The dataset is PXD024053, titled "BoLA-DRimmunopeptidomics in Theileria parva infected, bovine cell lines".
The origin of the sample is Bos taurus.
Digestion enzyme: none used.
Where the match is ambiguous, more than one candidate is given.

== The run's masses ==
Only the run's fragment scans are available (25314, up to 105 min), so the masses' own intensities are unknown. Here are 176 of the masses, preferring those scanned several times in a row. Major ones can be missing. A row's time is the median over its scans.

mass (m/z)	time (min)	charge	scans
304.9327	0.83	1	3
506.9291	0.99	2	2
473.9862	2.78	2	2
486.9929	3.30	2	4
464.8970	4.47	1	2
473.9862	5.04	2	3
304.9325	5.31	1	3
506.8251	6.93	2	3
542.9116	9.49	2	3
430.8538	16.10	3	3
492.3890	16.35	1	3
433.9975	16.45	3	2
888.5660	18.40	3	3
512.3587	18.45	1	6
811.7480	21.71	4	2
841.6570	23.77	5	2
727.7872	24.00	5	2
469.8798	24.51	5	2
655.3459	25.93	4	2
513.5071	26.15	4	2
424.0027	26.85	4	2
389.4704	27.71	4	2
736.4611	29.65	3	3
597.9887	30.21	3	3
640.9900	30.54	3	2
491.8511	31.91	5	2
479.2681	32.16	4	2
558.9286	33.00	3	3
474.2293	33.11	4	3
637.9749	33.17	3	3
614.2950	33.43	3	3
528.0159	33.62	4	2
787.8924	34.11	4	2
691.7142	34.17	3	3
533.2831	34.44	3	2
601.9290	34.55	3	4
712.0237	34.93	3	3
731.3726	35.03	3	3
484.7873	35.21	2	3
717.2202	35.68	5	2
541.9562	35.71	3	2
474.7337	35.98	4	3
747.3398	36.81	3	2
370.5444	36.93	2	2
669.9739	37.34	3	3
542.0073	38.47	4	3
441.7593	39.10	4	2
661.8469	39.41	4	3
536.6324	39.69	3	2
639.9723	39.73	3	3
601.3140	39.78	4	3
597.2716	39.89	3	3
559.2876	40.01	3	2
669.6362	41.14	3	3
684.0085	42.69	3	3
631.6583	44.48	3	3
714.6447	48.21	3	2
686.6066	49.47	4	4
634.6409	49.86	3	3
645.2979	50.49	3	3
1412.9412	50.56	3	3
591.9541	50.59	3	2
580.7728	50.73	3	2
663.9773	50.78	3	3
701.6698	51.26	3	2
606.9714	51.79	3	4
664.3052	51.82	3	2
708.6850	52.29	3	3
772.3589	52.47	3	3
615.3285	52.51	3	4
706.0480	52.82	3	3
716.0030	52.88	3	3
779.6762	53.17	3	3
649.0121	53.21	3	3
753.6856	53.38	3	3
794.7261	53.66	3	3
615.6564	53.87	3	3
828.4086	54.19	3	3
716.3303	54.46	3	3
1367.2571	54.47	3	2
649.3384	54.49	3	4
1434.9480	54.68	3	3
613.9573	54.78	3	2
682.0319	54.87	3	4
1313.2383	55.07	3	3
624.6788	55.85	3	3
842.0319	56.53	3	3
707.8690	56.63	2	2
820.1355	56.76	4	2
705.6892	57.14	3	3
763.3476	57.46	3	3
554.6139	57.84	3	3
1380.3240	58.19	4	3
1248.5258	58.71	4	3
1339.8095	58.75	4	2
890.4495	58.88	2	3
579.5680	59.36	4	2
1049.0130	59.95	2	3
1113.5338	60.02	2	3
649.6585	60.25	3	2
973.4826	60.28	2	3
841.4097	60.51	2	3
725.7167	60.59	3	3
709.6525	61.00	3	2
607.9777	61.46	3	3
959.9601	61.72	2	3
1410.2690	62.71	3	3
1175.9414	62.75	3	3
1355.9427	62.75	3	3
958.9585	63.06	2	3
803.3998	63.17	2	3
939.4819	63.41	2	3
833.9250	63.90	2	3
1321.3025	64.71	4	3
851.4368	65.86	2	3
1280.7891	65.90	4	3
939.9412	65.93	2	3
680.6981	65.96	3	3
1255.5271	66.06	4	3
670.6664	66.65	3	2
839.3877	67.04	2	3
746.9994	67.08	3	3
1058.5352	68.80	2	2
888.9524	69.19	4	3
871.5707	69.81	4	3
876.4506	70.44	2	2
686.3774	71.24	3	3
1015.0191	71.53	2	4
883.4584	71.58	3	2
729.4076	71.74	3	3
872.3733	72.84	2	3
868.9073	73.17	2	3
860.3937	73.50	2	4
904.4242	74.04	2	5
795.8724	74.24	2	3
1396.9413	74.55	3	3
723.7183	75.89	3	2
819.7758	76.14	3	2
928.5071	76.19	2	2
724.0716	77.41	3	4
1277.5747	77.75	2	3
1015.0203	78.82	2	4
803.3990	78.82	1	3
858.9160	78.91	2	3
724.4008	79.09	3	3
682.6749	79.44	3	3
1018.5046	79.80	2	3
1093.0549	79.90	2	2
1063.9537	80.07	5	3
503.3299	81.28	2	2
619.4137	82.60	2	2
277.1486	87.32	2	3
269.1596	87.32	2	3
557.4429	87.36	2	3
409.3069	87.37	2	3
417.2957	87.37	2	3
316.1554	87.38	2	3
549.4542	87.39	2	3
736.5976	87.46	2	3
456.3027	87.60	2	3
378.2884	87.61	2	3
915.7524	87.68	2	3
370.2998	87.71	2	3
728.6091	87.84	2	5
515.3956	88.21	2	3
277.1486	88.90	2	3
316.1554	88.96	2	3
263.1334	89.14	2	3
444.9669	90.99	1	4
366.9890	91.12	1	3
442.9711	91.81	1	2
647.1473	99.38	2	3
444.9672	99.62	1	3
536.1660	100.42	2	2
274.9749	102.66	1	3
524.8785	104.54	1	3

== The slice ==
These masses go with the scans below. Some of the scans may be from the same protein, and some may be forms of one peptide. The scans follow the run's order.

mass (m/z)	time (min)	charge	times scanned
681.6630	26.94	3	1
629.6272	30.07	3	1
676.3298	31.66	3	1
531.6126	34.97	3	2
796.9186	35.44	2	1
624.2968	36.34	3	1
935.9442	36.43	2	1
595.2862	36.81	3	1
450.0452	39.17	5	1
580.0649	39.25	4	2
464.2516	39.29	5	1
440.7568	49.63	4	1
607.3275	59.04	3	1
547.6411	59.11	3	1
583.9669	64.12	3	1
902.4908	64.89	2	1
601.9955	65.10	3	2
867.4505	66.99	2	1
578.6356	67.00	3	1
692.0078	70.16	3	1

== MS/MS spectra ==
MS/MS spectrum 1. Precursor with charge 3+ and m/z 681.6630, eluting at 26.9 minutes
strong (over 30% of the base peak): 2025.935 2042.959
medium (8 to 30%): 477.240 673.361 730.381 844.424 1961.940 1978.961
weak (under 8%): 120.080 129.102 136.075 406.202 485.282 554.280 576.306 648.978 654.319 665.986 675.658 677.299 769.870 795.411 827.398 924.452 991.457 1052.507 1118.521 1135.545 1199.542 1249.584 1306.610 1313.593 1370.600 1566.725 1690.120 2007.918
Peak identities: 406.20 [y4], 477.24 [y5 +A], 576.31 [y6 +V], 673.36 [y7 +P], 730.38 [y8 +G], 844.42 [y9 +N], 991.46 [y10 +M[Oxidation]], 485.28 [b4], 795.41 [b6 +FY], 924.45 [b7 +E], 1052.51 [b8 +Q], 1199.54 [b9 +M[Oxidation]], 1313.59 [b10 +N], 1370.60 [b11 +G], 1566.73 [b13 +PV], 827.40 [y9-17], 1135.55 [b9-64], 1249.58 [b10-64], 1306.61 [b11-64], 677.30 [b11-17^2], 675.66 [precursor-18^3], 2042.96 [precursor], 120.08 [F immonium], 136.08 [Y immonium]
Best hit: AERKFYEQM[Oxidation]NGPVAGSSR (almost certain)

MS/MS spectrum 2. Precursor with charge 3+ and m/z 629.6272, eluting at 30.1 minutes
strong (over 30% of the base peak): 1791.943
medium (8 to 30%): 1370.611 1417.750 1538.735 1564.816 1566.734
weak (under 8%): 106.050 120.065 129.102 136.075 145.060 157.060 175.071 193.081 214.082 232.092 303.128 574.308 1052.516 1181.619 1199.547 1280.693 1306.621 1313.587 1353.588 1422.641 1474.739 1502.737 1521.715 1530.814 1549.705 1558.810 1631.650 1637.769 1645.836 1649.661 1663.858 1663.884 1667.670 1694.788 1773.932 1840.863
Compared with scan 1, this peptide measures about 156.11 Da lighter. Shared peaks include that scan's b8, b9, b10, b11 and b13.
Peak identities: 106.05 [y1 +S], 193.08 [y2 +S], 1052.52 [b8], 1199.55 [b9 +M[Oxidation]], 1313.59 [b10 +N], 1370.61 [b11 +G], 1566.73 [b13 +PV], 1637.77 [b14 +A], 1694.79 [b15 +G], 175.07 [y2-18], 232.09 [y3-18], 303.13 [y4-18], 1306.62 [b11-64], 1353.59 [b11-17], 1502.74 [b13-64], 1549.71 [b13-17], 1538.74 [a13], 136.08 [Y immonium]
Best hit: AERKFYEQM[Oxidation]NGPVAGSS (almost certain)

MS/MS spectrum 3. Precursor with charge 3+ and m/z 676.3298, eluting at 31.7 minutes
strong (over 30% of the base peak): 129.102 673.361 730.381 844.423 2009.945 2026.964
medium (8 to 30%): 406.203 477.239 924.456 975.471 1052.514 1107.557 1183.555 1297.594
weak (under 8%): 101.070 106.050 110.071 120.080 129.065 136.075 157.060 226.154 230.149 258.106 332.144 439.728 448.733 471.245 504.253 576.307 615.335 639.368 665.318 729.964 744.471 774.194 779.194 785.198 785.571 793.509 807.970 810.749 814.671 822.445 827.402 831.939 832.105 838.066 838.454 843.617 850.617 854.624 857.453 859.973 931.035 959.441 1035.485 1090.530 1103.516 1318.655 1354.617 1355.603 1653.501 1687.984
Relative to scan 1, the neutral mass is about 16.00 Da lighter. Recurring here: scan 1's b7, b8, y4, y5, y6, y7, y8 and y9. Moved by the same mass: scan 1's b9 to 1183.56, b10 to 1297.59, b11 to 1354.62, y10 to 975.47.
Peak identities: 406.20 [y4], 477.24 [y5 +A], 576.31 [y6 +V], 673.36 [y7 +P], 730.38 [y8 +G], 844.42 [y9 +N], 975.47 [y10 +M], 1103.52 [y11 +Q], 924.46 [b7], 1052.51 [b8 +Q], 1183.56 [b9 +M], 1297.59 [b10 +N], 1354.62 [b11 +G], 827.40 [y9-17], 1035.49 [b8-17], 2026.96 [precursor], 101.07 [Q immonium], 120.08 [F immonium], 136.08 [Y immonium]
Best hit: AERKFYEQMNGPVAGSSR (highly likely)

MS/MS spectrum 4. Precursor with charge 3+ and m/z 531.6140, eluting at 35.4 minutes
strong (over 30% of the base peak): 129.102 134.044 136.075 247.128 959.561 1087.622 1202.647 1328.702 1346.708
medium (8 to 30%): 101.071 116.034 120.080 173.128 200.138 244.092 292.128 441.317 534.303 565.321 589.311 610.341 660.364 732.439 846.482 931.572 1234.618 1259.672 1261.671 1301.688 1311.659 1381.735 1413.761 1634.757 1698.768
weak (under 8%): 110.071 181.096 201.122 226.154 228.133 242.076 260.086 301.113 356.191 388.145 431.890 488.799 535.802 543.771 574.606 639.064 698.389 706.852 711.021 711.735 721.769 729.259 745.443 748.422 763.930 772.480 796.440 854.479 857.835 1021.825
Peak identities: 134.04 [y1 +D], 247.13 [y2 +L], 200.14 [b2 +AK], 441.32 [b4 +KI], 732.44 [b6 +YQ], 846.48 [b7 +N], 959.56 [b8 +I], 1087.62 [b9 +Q], 1202.65 [b10 +D], 1259.67 [b11 +G], 1346.71 [b12 +S], 116.03 [y1-18], 535.80 [b9-17^2], 1328.70 [b12-18], 931.57 [a8], 173.13 [int(SL-28)], 201.12 [int(SL)], 228.13 [int(NI)], 242.08 [int(DGS-18)], 244.09 [int(QD)], 260.09 [int(DGS)], 292.13 [int(YQ)], 301.11 [int(QDG)], 356.19 [int(QNI)], 388.15 [int(QDGS)], 101.07 [Q immonium], 136.08 [Y immonium]
Best hit: AKKIYQNIQDGSLD (almost certain)

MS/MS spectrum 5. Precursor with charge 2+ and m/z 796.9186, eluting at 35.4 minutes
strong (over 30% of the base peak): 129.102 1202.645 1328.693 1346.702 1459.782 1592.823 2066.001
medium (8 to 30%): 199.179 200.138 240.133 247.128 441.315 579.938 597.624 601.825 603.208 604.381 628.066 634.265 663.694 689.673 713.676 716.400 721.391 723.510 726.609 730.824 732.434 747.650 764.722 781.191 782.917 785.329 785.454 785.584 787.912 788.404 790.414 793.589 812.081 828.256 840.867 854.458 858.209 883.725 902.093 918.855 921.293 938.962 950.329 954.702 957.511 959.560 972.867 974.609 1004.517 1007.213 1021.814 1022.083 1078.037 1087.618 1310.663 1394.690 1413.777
Same neutral mass as scan 4, at another charge and at about the same time. The peaks in common include scan 4's b2, b4, b6, b8, b9, b10, b12 and y2.
Peak identities: 247.13 [y2 +LD], 634.27 [y6], 200.14 [b2 +AK], 441.32 [b4 +KI], 604.38 [b5 +Y], 732.43 [b6 +Q], 959.56 [b8 +NI], 1087.62 [b9 +Q], 1202.65 [b10 +D], 601.83 [b10^2], 1346.70 [b12 +GS], 1459.78 [b13 +L], 1328.69 [b12-18], 721.39 [b13-18^2], 787.91 [precursor-18^2], 788.40 [precursor-17^2], 1592.82 [precursor]
Best hit: AKKIYQNIQDGSLD (almost certain)

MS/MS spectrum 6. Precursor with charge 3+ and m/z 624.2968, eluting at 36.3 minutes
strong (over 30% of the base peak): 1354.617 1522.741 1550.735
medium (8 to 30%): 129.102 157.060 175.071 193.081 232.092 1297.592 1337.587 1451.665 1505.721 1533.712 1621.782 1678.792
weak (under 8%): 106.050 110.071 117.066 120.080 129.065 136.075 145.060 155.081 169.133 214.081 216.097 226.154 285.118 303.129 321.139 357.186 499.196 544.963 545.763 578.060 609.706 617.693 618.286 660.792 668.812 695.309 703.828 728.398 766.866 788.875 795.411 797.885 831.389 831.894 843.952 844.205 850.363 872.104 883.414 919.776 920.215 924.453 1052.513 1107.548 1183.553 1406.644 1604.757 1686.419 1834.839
Compared with scan 2, this peptide measures about 15.99 Da lighter. The peaks in common include that scan's b8, y1 and y2. Moved by the same mass: scan 2's b9 to 1183.55, b10 to 1297.59, b11 to 1354.62, b13 to 1550.74, b14 to 1621.78.
Peak identities: 106.05 [y1 +S], 193.08 [y2 +S], 321.14 [y4 +AG], 357.19 [b3 +AER], 795.41 [b6 +KFY], 924.45 [b7 +E], 1052.51 [b8 +Q], 1183.55 [b9 +M], 1297.59 [b10 +N], 1354.62 [b11 +G], 1451.67 [b12 +P], 1550.74 [b13 +V], 1621.78 [b14 +A], 1678.79 [b15 +G], 883.41 [b16^2 +S], 175.07 [y2-18], 232.09 [y3-18], 303.13 [y4-18], 1337.59 [b11-17], 668.81 [b11-18^2], 1533.71 [b13-17], 766.87 [b13-18^2], 1604.76 [b14-17], 831.39 [b15-17^2], 1522.74 [a13], 618.29 [precursor-18^3], 117.07 [int(GS-28)], 129.07 [int(AG)], 145.06 [int(GS)], 155.08 [int(GP)], 216.10 [int(AGS)], 120.08 [F immonium], 136.08 [Y immonium]
Best hit: AERKFYEQMNGPVAGSS (almost certain)

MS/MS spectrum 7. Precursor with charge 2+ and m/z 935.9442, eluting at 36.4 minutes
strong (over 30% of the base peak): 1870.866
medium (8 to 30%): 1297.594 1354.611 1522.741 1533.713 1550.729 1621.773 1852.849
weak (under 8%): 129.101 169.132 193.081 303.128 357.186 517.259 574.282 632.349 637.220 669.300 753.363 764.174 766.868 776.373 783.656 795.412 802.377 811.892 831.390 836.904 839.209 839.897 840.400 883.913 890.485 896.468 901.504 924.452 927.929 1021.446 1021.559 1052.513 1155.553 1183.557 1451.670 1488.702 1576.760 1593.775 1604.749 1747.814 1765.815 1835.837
The same neutral mass as scan 6, in a different charge state and at about the same time. The peaks in common include scan 6's b8, b9, b10, b11, b12, b13, b14 and y2.
Peak identities: 193.08 [y2 +SS], 517.26 [y6], 574.28 [y7 +G], 357.19 [b3 +AER], 632.35 [b5 +KF], 795.41 [b6 +Y], 924.45 [b7 +E], 1052.51 [b8 +Q], 1183.56 [b9 +M], 1297.59 [b10 +N], 1354.61 [b11 +G], 1451.67 [b12 +P], 1550.73 [b13 +V], 1621.77 [b14 +A], 839.90 [b15^2 +G], 1765.82 [b16 +S], 303.13 [y4-18], 669.30 [b11-17^2], 1533.71 [b13-17], 766.87 [b13-18^2], 1604.75 [b14-17], 802.38 [b14-18^2], 831.39 [b15-17^2], 1747.81 [b16-18], 1155.55 [a9], 1522.74 [a13], 1593.78 [a14], 1870.87 [precursor]
Best hit: AERKFYEQMNGPVAGSS (almost certain)

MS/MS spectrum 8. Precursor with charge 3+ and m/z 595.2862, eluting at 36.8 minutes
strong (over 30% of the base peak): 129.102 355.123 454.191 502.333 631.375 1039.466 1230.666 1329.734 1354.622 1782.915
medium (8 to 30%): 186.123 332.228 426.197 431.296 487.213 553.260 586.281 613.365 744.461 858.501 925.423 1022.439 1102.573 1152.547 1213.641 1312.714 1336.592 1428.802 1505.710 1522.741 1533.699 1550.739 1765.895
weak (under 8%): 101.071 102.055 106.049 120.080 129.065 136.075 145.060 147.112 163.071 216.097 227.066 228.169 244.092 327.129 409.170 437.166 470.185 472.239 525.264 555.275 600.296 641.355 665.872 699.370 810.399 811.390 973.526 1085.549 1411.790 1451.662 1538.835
Relative to scan 6, the neutral mass is about 87.03 Da lighter. Recurring here: scan 6's b11, b12, b13 and y1.
Peak identities: 106.05 [y1 +S], 163.07 [y2 +G], 1354.62 [b11], 1451.66 [b12 +P], 1550.74 [b13 +V], 811.39 [b14^2 +A], 145.06 [y2-18], 216.10 [y3-18], 1533.70 [b13-17], 1522.74 [a13], 101.07 [Q immonium], 102.06 [E immonium], 120.08 [F immonium], 136.08 [Y immonium]
Best hit: AERKFYEQMNGPVAGS (highly likely)

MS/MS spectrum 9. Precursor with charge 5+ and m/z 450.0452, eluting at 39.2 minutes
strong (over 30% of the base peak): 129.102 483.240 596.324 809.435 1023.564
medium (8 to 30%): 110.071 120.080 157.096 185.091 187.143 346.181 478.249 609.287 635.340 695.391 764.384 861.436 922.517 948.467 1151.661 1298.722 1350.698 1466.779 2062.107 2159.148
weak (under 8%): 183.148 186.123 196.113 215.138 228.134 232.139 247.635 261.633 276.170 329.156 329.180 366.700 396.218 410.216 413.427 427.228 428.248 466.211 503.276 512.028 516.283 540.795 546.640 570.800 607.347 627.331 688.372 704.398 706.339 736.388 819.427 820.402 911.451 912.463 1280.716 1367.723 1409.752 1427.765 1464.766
Peak identities: 232.14 [y2 +RG], 346.18 [y3 +N], 483.24 [y4 +H], 596.32 [y5 +L], 695.39 [y6 +V], 809.44 [y7 +N], 922.52 [y8 +L], 1023.56 [y9 +T], 1151.66 [y10 +K], 1298.72 [y11 +F], 1427.77 [y12 +E], 546.64 [y14^3 +PL], 2062.11 [y17 +HRM], 2159.15 [y18 +P], 185.09 [b2 +SP], 478.25 [b4 +HR], 609.29 [b5 +M], 706.34 [b6 +P], 819.43 [b7 +L], 410.22 [b7^2], 948.47 [b8 +E], 329.16 [y3-17], 466.21 [y4-17], 503.28 [y9-18^2], 1280.72 [y11-18], 1409.75 [y12-18], 157.10 [a2], 187.14 [int(TL-28)], 215.14 [int(TL)], 228.13 [int(LN)], 276.17 [int(FK)], 329.18 [int(TLN)], 428.25 [int(TLNV)], 110.07 [H immonium], 120.08 [F immonium]
Best hit: SPHRMPLEFKTLNVLHNRG (almost certain)

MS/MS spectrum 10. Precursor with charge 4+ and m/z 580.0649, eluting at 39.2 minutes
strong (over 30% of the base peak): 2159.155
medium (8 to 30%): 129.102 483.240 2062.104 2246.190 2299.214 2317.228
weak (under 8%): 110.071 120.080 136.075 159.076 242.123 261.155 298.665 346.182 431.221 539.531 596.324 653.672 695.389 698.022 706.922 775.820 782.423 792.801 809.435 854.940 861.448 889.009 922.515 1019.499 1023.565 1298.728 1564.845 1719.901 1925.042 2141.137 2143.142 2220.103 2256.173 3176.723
Relative to scan 9, the neutral mass is about 71.04 Da heavier. Recurring here: that scan's y5, y6, y7, y8, y9, y11, y17 and y18. Shifted by that mass: scan 9's b8 to 1019.50 (b9 here).
Peak identities: 346.18 [y3 +NRG], 483.24 [y4 +H], 242.12 [y4^2], 596.32 [y5 +L], 298.67 [y5^2], 695.39 [y6 +V], 809.44 [y7 +N], 922.52 [y8 +L], 1023.57 [y9 +T], 1298.73 [y11 +FK], 1925.04 [y16], 2062.10 [y17 +H], 2159.16 [y18 +P], 2246.19 [y19 +S], 159.08 [b2 +AS], 1019.50 [b9], 2141.14 [y18-18], 2317.23 [precursor], 110.07 [H immonium], 120.08 [F immonium]
Best hit: ASPHRMPLEFKTLNVLHNRG (almost certain)

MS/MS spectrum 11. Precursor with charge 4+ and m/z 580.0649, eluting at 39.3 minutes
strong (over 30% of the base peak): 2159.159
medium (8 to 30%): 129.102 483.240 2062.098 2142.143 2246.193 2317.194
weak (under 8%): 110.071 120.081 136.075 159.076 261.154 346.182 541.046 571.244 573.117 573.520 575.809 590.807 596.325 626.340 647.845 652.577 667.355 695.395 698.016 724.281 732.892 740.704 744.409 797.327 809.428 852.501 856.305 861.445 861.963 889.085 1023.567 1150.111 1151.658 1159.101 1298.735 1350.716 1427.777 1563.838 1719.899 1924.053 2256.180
Same precursor as scan 10 and at about the same time. Shared peaks include scan 10's y5, y6, y7, y9, y11, y17, y18 and y19.
Peak identities: 346.18 [y3 +NRG], 483.24 [y4 +H], 596.33 [y5 +L], 695.40 [y6 +V], 809.43 [y7 +N], 1023.57 [y9 +TL], 1151.66 [y10 +K], 1298.74 [y11 +F], 1427.78 [y12 +E], 2062.10 [y17], 2159.16 [y18 +P], 2246.19 [y19 +S], 159.08 [b2 +AS], 647.85 [b11^2], 861.45 [b15^2], 2142.14 [y18-17], 575.81 [precursor-17^4], 110.07 [H immonium], 120.08 [F immonium]
Best hit: ASPHRMPLEFKTLNVLHNRG (almost certain)

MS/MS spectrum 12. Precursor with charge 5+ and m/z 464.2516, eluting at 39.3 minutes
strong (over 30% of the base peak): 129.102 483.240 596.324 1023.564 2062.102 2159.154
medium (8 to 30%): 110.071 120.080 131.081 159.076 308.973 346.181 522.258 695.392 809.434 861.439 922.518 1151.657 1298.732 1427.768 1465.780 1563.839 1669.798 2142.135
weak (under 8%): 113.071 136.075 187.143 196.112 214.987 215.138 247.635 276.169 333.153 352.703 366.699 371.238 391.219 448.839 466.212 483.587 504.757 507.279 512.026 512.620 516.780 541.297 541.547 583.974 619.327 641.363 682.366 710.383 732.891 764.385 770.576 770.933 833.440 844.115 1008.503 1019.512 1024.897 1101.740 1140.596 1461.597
Same neutral mass as scan 10, at another charge and at about the same time. The peaks in common include that scan's y5, y6, y7, y8, y9, y11, y17 and y18.
Peak identities: 346.18 [y3 +NRG], 483.24 [y4 +H], 596.32 [y5 +L], 695.39 [y6 +V], 809.43 [y7 +N], 922.52 [y8 +L], 1023.56 [y9 +T], 1151.66 [y10 +K], 1298.73 [y11 +F], 1427.77 [y12 +E], 770.93 [y13^2 +L], 2062.10 [y17], 2159.15 [y18 +P], 159.08 [b2 +AS], 1019.51 [b9], 466.21 [y4-17], 2142.14 [y18-17], 131.08 [a2], 187.14 [int(TL-28)], 215.14 [int(TL)], 276.17 [int(FK)], 391.22 [int(PHR)], 522.26 [int(PHRM)], 110.07 [H immonium], 120.08 [F immonium]
Best hit: ASPHRMPLEFKTLNVLHNRG (almost certain)

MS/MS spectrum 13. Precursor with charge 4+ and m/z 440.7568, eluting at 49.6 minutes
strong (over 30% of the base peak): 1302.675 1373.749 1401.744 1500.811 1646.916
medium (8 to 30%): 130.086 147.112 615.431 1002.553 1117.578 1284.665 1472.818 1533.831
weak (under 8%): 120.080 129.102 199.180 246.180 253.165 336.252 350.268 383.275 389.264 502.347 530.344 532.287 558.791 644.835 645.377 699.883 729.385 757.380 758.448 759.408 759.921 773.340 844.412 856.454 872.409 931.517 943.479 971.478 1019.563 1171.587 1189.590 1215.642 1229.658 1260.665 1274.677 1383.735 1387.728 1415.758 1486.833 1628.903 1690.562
Peak identities: 147.11 [y1 +K], 246.18 [y2 +V], 931.52 [y8], 1002.55 [y9 +A], 1117.58 [y10 +D], 1533.83 [y13 +RFL], 1646.92 [y14 +L], 383.28 [b3 +ILR], 530.34 [b4 +F], 758.45 [b6 +LD], 1229.66 [b10], 1415.76 [b12 +VS], 129.10 [y1-18], 130.09 [y1-17], 1628.90 [y14-18], 199.18 [a2], 502.35 [a4], 532.29 [int(RFLD)], 120.08 [F immonium]
Best hit: ILRFLDAERDVSVVK (almost certain)

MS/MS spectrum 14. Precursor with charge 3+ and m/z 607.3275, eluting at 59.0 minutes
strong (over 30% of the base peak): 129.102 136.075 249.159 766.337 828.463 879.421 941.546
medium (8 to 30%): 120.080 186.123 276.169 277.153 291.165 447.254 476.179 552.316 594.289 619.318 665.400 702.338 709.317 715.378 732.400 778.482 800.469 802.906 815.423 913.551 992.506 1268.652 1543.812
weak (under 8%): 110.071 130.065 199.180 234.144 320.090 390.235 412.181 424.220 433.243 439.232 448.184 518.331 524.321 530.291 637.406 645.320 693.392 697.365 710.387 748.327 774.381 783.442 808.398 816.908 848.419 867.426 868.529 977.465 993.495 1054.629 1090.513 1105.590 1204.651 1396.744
Peak identities: 234.14 [y2 +KS], 291.17 [y3 +G], 390.24 [y4 +V], 447.25 [y5 +G], 594.29 [y6 +M[Oxidation]], 709.32 [y7 +D], 766.34 [y8 +G], 879.42 [y9 +I], 992.51 [y10 +I], 1105.59 [y11 +I], 1268.65 [y12 +Y], 1396.74 [y13 +K], 1543.81 [y14 +F], 277.15 [b2 +YI], 424.22 [b3 +F], 552.32 [b4 +K], 715.38 [b5 +Y], 828.46 [b6 +I], 941.55 [b7 +I], 1054.63 [b8 +I], 530.29 [y6-64], 645.32 [y7-64], 702.34 [y8-64], 748.33 [y8-18], 815.42 [y9-64], 1204.65 [y12-64], 697.37 [b5-18], 249.16 [a2], 524.32 [a4], 800.47 [a6], 913.55 [a7], 186.12 [int(GK)], 276.17 [int(FK)], 320.09 [int(GDM[Oxidation])], 439.23 [int(FKY)], 518.33 [int(KYII)], 120.08 [F immonium], 136.08 [Y immonium]
Best hit: YIFKYIIIGDM[Oxidation]GVGKS (almost certain)
Probable second peptide in the scan: RDYLALNEDLRSWTA, charge 3, m/z 608.31; its peaks: 619.32 [b5], 732.40 [b6], 848.42 [y7], 977.47 [y8], 1090.51 [b9]

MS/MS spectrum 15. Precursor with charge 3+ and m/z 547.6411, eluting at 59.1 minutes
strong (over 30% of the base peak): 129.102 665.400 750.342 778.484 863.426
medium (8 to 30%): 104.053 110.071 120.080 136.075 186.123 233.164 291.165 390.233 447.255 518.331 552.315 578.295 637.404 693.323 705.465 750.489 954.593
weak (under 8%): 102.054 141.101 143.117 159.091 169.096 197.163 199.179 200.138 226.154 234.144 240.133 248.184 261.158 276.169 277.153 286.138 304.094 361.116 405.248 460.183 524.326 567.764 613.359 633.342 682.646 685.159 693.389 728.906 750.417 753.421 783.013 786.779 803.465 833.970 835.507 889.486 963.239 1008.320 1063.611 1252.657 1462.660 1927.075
Against scan 14, the neutral mass is about 179.06 Da lighter. Shared peaks include that scan's y2, y3, y4 and y5.
Peak identities: 234.14 [y2 +KS], 291.17 [y3 +G], 390.23 [y4 +V], 447.26 [y5 +G], 578.30 [y6 +M], 693.32 [y7 +D], 750.34 [y8 +G], 863.43 [y9 +I], 1252.66 [y12 +YII], 261.16 [b2 +IF], 552.32 [b4 +KY], 665.40 [b5 +I], 778.48 [b6 +I], 1063.61 [b9 +IGD], 186.12 [b3-18^2], 233.16 [a2], 637.40 [a5], 750.49 [a6], 276.17 [int(FK)], 277.15 [int(YI)], 286.14 [int(IGD)], 304.09 [int(GDM)], 361.12 [int(GDMG)], 405.25 [int(KYI)], 518.33 [int(KYII)], 104.05 [M immonium], 120.08 [F immonium], 136.08 [Y immonium]
Best hit: IFKYIIIGDMGVGKS (almost certain)

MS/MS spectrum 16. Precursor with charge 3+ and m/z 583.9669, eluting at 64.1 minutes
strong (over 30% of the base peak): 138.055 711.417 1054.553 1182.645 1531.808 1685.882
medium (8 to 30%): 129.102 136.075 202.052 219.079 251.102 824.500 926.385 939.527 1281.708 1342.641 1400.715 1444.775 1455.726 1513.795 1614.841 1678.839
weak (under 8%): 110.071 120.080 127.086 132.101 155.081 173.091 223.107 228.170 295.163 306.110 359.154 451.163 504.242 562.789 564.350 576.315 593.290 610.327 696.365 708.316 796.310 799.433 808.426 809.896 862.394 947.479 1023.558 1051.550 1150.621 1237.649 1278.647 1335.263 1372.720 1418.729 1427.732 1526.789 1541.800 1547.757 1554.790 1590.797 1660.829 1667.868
Peak identities: 132.10 [y1 +I], 295.16 [y2 +Y], 564.35 [y4 +RI], 711.42 [y5 +F], 824.50 [y6 +I], 939.53 [y7 +D], 1054.55 [y8 +D], 1182.65 [y9 +K], 1281.71 [y10 +V], 1444.78 [y11 +Y], 1531.81 [y12 +S], 1678.84 [y13 +M[Oxidation]], 219.08 [b2 +AM[Oxidation]], 306.11 [b3 +S], 926.39 [b8], 1342.64 [b11 +IFR], 1455.73 [b12 +I], 809.90 [b13^2 +Y], 1513.80 [y12-18], 1614.84 [y13-64], 1660.83 [y13-18], 155.08 [b2-64], 451.16 [b4-18], 504.24 [b5-64], 862.39 [b8-64], 1278.65 [b11-64], 1554.79 [b13-64], 1427.73 [a12], 223.11 [int(SY-28)], 228.17 [int(VK)], 251.10 [int(SY)], 359.15 [int(KDD)], 120.08 [F immonium], 136.08 [Y immonium]
Best hit: AM[Oxidation]SYVKDDIFRIYI (almost certain)

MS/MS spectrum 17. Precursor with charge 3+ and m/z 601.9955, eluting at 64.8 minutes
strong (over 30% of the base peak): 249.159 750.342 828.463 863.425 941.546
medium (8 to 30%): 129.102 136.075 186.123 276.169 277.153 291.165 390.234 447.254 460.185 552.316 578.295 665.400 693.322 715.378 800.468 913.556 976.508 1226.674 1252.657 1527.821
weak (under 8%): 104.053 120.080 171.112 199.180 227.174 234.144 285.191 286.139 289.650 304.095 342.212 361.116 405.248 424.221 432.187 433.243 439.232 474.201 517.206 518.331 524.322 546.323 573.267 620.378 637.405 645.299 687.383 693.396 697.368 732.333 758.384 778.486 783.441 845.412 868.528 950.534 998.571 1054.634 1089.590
Compared with scan 14, this peptide measures about 16.00 Da lighter. Shared peaks include scan 14's b5, b6, b7, b8, y2, y3, y4 and y5. Shifted by that mass: scan 14's y6 to 578.30, y7 to 693.32, y8 to 750.34, y9 to 863.43, y10 to 976.51.
Peak identities: 234.14 [y2 +KS], 291.17 [y3 +G], 390.23 [y4 +V], 447.25 [y5 +G], 578.30 [y6 +M], 289.65 [y6^2], 693.32 [y7 +D], 750.34 [y8 +G], 863.43 [y9 +I], 976.51 [y10 +I], 1089.59 [y11 +I], 1252.66 [y12 +Y], 1527.82 [y14 +FK], 277.15 [b2 +YI], 424.22 [b3 +F], 552.32 [b4 +K], 715.38 [b5 +Y], 828.46 [b6 +I], 941.55 [b7 +I], 1054.63 [b8 +I], 1226.67 [b10 +GD], 732.33 [y8-18], 845.41 [y9-18], 697.37 [b5-18], 249.16 [a2], 524.32 [a4], 687.38 [a5], 800.47 [a6], 913.56 [a7], 171.11 [int(IG)], 186.12 [int(GK)], 199.18 [int(II-28)], 227.17 [int(II)], 276.17 [int(FK)], 285.19 [int(VGK)], 286.14 [int(IGD)], 304.10 [int(GDM)], 342.21 [int(GVGK)], 361.12 [int(GDMG)], 405.25 [int(KYI)], 439.23 [int(FKY)], 518.33 [int(KYII)], 104.05 [M immonium], 120.08 [F immonium], 136.08 [Y immonium]
Best hit: YIFKYIIIGDMGVGKS (almost certain)

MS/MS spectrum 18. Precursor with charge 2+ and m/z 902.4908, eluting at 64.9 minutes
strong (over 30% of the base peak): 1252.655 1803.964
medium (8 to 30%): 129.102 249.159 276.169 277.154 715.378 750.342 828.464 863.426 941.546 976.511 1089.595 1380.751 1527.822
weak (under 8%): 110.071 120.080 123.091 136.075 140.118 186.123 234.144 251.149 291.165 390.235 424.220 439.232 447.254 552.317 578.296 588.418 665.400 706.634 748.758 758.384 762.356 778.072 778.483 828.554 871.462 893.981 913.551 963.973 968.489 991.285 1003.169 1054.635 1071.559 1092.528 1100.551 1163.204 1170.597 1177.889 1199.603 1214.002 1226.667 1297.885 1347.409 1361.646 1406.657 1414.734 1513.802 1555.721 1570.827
The same neutral mass as scan 17, in a different charge state and at about the same time. The peaks in common include scan 17's y5, y6, y8, y9, y10, y11, y12 and y14.
Peak identities: 234.14 [y2 +KS], 291.17 [y3 +G], 390.24 [y4 +V], 447.25 [y5 +G], 578.30 [y6 +M], 750.34 [y8 +GD], 863.43 [y9 +I], 976.51 [y10 +I], 1089.60 [y11 +I], 1252.66 [y12 +Y], 1380.75 [y13 +K], 1527.82 [y14 +F], 277.15 [b2 +YI], 424.22 [b3 +F], 552.32 [b4 +K], 715.38 [b5 +Y], 828.46 [b6 +I], 941.55 [b7 +I], 1054.64 [b8 +I], 1226.67 [b10 +GD], 1414.73 [b12 +MG], 1513.80 [b13 +V], 1570.83 [b14 +G], 249.16 [a2], 913.55 [a7], 893.98 [precursor-17^2], 1803.96 [precursor], 186.12 [int(GK)], 276.17 [int(FK)], 439.23 [int(FKY)], 120.08 [F immonium], 136.08 [Y immonium]
Best hit: YIFKYIIIGDMGVGKS (almost certain)

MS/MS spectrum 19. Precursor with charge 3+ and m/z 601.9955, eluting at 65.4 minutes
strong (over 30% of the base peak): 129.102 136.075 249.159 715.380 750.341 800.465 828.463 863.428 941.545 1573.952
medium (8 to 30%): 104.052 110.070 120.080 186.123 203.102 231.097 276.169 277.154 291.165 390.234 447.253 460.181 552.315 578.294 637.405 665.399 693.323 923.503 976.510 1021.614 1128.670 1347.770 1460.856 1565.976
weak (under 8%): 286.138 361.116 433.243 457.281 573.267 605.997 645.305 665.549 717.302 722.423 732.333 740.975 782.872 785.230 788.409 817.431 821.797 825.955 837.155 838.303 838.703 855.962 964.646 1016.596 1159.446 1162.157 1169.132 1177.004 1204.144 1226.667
The same precursor as scan 17. The peaks in common include scan 17's y3, y4, y5, y6, y7, y8, y9 and y10.
Peak identities: 291.17 [y3 +GKS], 390.23 [y4 +V], 447.25 [y5 +G], 578.29 [y6 +M], 693.32 [y7 +D], 750.34 [y8 +G], 863.43 [y9 +I], 976.51 [y10 +I], 277.15 [b2 +YI], 552.32 [b4 +FK], 715.38 [b5 +Y], 828.46 [b6 +I], 941.55 [b7 +I], 1226.67 [b10 +IGD], 732.33 [y8-18], 249.16 [a2], 800.47 [a6], 186.12 [int(GK)], 276.17 [int(FK)], 286.14 [int(IGD)], 361.12 [int(GDMG)], 104.05 [M immonium], 120.08 [F immonium], 136.08 [Y immonium]
Best hit: YIFKYIIIGDMGVGKS (almost certain)

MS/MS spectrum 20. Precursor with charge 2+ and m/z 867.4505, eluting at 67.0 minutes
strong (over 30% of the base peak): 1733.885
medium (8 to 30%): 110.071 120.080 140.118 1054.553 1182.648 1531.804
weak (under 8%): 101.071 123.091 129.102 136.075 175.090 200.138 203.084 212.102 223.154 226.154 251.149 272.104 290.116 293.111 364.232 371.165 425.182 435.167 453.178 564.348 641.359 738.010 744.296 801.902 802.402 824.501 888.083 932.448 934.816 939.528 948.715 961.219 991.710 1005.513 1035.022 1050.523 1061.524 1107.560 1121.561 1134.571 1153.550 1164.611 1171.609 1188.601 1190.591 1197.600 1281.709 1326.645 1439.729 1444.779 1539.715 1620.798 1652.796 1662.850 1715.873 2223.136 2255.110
Compared with scan 16, this peptide measures about 15.99 Da lighter. The peaks in common include that scan's y4, y6, y7, y8, y9, y10, y11 and y12. Moved by the same mass, divided by the ion's charge: that scan's b2 to 203.08, b3 to 290.12, b11 to 1326.65, b12 to 1439.73, b13^2 to 801.90.
Peak identities: 564.35 [y4], 824.50 [y6 +IF], 939.53 [y7 +D], 1054.55 [y8 +D], 1182.65 [y9 +K], 1281.71 [y10 +V], 641.36 [y10^2], 1444.78 [y11 +Y], 1531.80 [y12 +S], 1662.85 [y13 +M], 203.08 [b2 +AM], 290.12 [b3 +S], 453.18 [b4 +Y], 1326.65 [b11], 1439.73 [b12 +I], 801.90 [b13^2 +Y], 272.10 [b3-18], 435.17 [b4-18], 175.09 [a2], 425.18 [a4], 1733.89 [precursor], 120.08 [F immonium], 136.08 [Y immonium], 802.40 [b13^2 13C]
Best hit: AMSYVKDDIFRIYI (almost certain)

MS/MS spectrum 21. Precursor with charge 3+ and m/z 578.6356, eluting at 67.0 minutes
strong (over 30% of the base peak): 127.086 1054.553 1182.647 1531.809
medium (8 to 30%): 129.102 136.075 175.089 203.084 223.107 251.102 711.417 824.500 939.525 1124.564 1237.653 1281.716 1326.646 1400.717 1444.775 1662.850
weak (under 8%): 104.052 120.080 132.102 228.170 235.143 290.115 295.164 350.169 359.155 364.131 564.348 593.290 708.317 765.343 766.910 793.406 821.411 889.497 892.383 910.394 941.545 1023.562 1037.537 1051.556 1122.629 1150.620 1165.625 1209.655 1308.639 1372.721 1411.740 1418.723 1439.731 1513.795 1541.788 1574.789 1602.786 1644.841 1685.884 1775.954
The same neutral mass as scan 20, in a different charge state and at about the same time. Recurring here: scan 20's y6, y7, y8, y9, y10, y11, y12 and y13.
Peak identities: 132.10 [y1 +I], 295.16 [y2 +Y], 564.35 [y4 +RI], 711.42 [y5 +F], 824.50 [y6 +I], 939.53 [y7 +D], 1054.55 [y8 +D], 1182.65 [y9 +K], 1281.72 [y10 +V], 1444.78 [y11 +Y], 1531.81 [y12 +S], 1662.85 [y13 +M], 203.08 [b2 +AM], 290.12 [b3 +S], 910.39 [b8], 1326.65 [b11 +IFR], 1439.73 [b12 +I], 1602.79 [b13 +Y], 1165.63 [y9-17], 1513.80 [y12-18], 1644.84 [y13-18], 892.38 [b8-18], 1308.64 [b11-18], 175.09 [a2], 1411.74 [a12], 1574.79 [a13], 223.11 [int(SY-28)], 228.17 [int(VK)], 251.10 [int(SY)], 350.17 [int(SYV)], 359.16 [int(KDD)], 104.05 [M immonium], 120.08 [F immonium], 136.08 [Y immonium]
Best hit: AMSYVKDDIFRIYI (almost certain)

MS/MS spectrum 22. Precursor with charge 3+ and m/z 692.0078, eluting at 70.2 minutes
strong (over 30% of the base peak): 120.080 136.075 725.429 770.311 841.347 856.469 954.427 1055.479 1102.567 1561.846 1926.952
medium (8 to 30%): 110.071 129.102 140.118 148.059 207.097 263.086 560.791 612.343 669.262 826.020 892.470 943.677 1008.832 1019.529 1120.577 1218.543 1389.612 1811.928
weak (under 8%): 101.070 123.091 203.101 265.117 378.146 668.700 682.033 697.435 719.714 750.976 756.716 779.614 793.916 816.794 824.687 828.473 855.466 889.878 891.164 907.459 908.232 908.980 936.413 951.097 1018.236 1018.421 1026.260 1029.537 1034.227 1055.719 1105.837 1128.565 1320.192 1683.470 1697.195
Peak identities: 148.06 [y1 +E], 263.09 [y2 +D], 669.26 [y5 +RFC], 770.31 [y6 +T], 841.35 [y7 +A], 954.43 [y8 +L], 1055.48 [y9 +T], 1218.54 [y10 +Y], 612.34 [b6], 725.43 [b7 +L], 856.47 [b8 +M], 1019.53 [b9 +Y], 1120.58 [b10 +T], 560.79 [b10^2], 1561.85 [b14], 1811.93 [b16 +FC], 1926.95 [b17 +D], 936.41 [y8-18], 1102.57 [b10-18], 697.44 [a7], 828.47 [a8], 265.12 [int(YT)], 120.08 [F immonium], 136.08 [Y immonium]
Best hit: RPSTGLLMYTLATRFCDE (almost certain)

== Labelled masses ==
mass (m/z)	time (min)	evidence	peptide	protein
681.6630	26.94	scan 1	AERKFYEQM[Oxidation]NGPVAGSSR	EEF1D
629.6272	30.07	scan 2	AERKFYEQM[Oxidation]NGPVAGSS	EEF1D
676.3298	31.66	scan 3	AERKFYEQMNGPVAGSSR	EEF1D
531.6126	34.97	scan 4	AKKIYQNIQDGSLD	RAB14
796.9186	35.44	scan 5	AKKIYQNIQDGSLD	RAB14
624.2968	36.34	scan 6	AERKFYEQMNGPVAGSS	EEF1D
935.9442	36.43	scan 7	AERKFYEQMNGPVAGSS	EEF1D
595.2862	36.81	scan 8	AERKFYEQMNGPVAGS	EEF1D
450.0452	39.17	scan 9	SPHRMPLEFKTLNVLHNRG	ST8SIA4
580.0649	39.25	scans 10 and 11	ASPHRMPLEFKTLNVLHNRG	ST8SIA4
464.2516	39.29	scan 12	ASPHRMPLEFKTLNVLHNRG	ST8SIA4
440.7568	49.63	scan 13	ILRFLDAERDVSVVK	ST8SIA4
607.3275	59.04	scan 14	YIFKYIIIGDM[Oxidation]GVGKS	RAB14
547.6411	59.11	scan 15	IFKYIIIGDMGVGKS	RAB14
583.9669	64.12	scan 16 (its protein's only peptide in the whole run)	AM[Oxidation]SYVKDDIFRIYI	SQSTM1 (rests on one peptide)
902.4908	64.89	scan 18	YIFKYIIIGDMGVGKS	RAB14
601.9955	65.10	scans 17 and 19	YIFKYIIIGDMGVGKS	RAB14
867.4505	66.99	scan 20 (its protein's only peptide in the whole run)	AMSYVKDDIFRIYI	SQSTM1 (rests on one peptide)
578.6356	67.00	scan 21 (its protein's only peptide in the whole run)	AMSYVKDDIFRIYI	SQSTM1 (rests on one peptide)
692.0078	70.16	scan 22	RPSTGLLMYTLATRFCDE	ST8SIA4

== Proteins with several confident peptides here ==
- Scans 1, 2, 3, 6, 7 and 8: 3 peptides of Elongation factor 1-delta (EEF1D, A5D989). These scans cover residues 21-38 of its 280 residues.
- Scans 4, 5, 14, 15, 17, 18 and 19: 3 peptides of Ras-related protein Rab-14 (RAB14, Q3ZBG1). These scans cover residues 10-25 and 169-182 of its 215 residues.
- Scans 9, 10, 11, 12, 13 and 22: 4 peptides of CMP-N-acetylneuraminate-poly-alpha-2,8-sialyltransferase (ST8SIA4, Q6ZXC9). These scans cover residues 85-99, 277-294 and 328-347 of its 359 residues.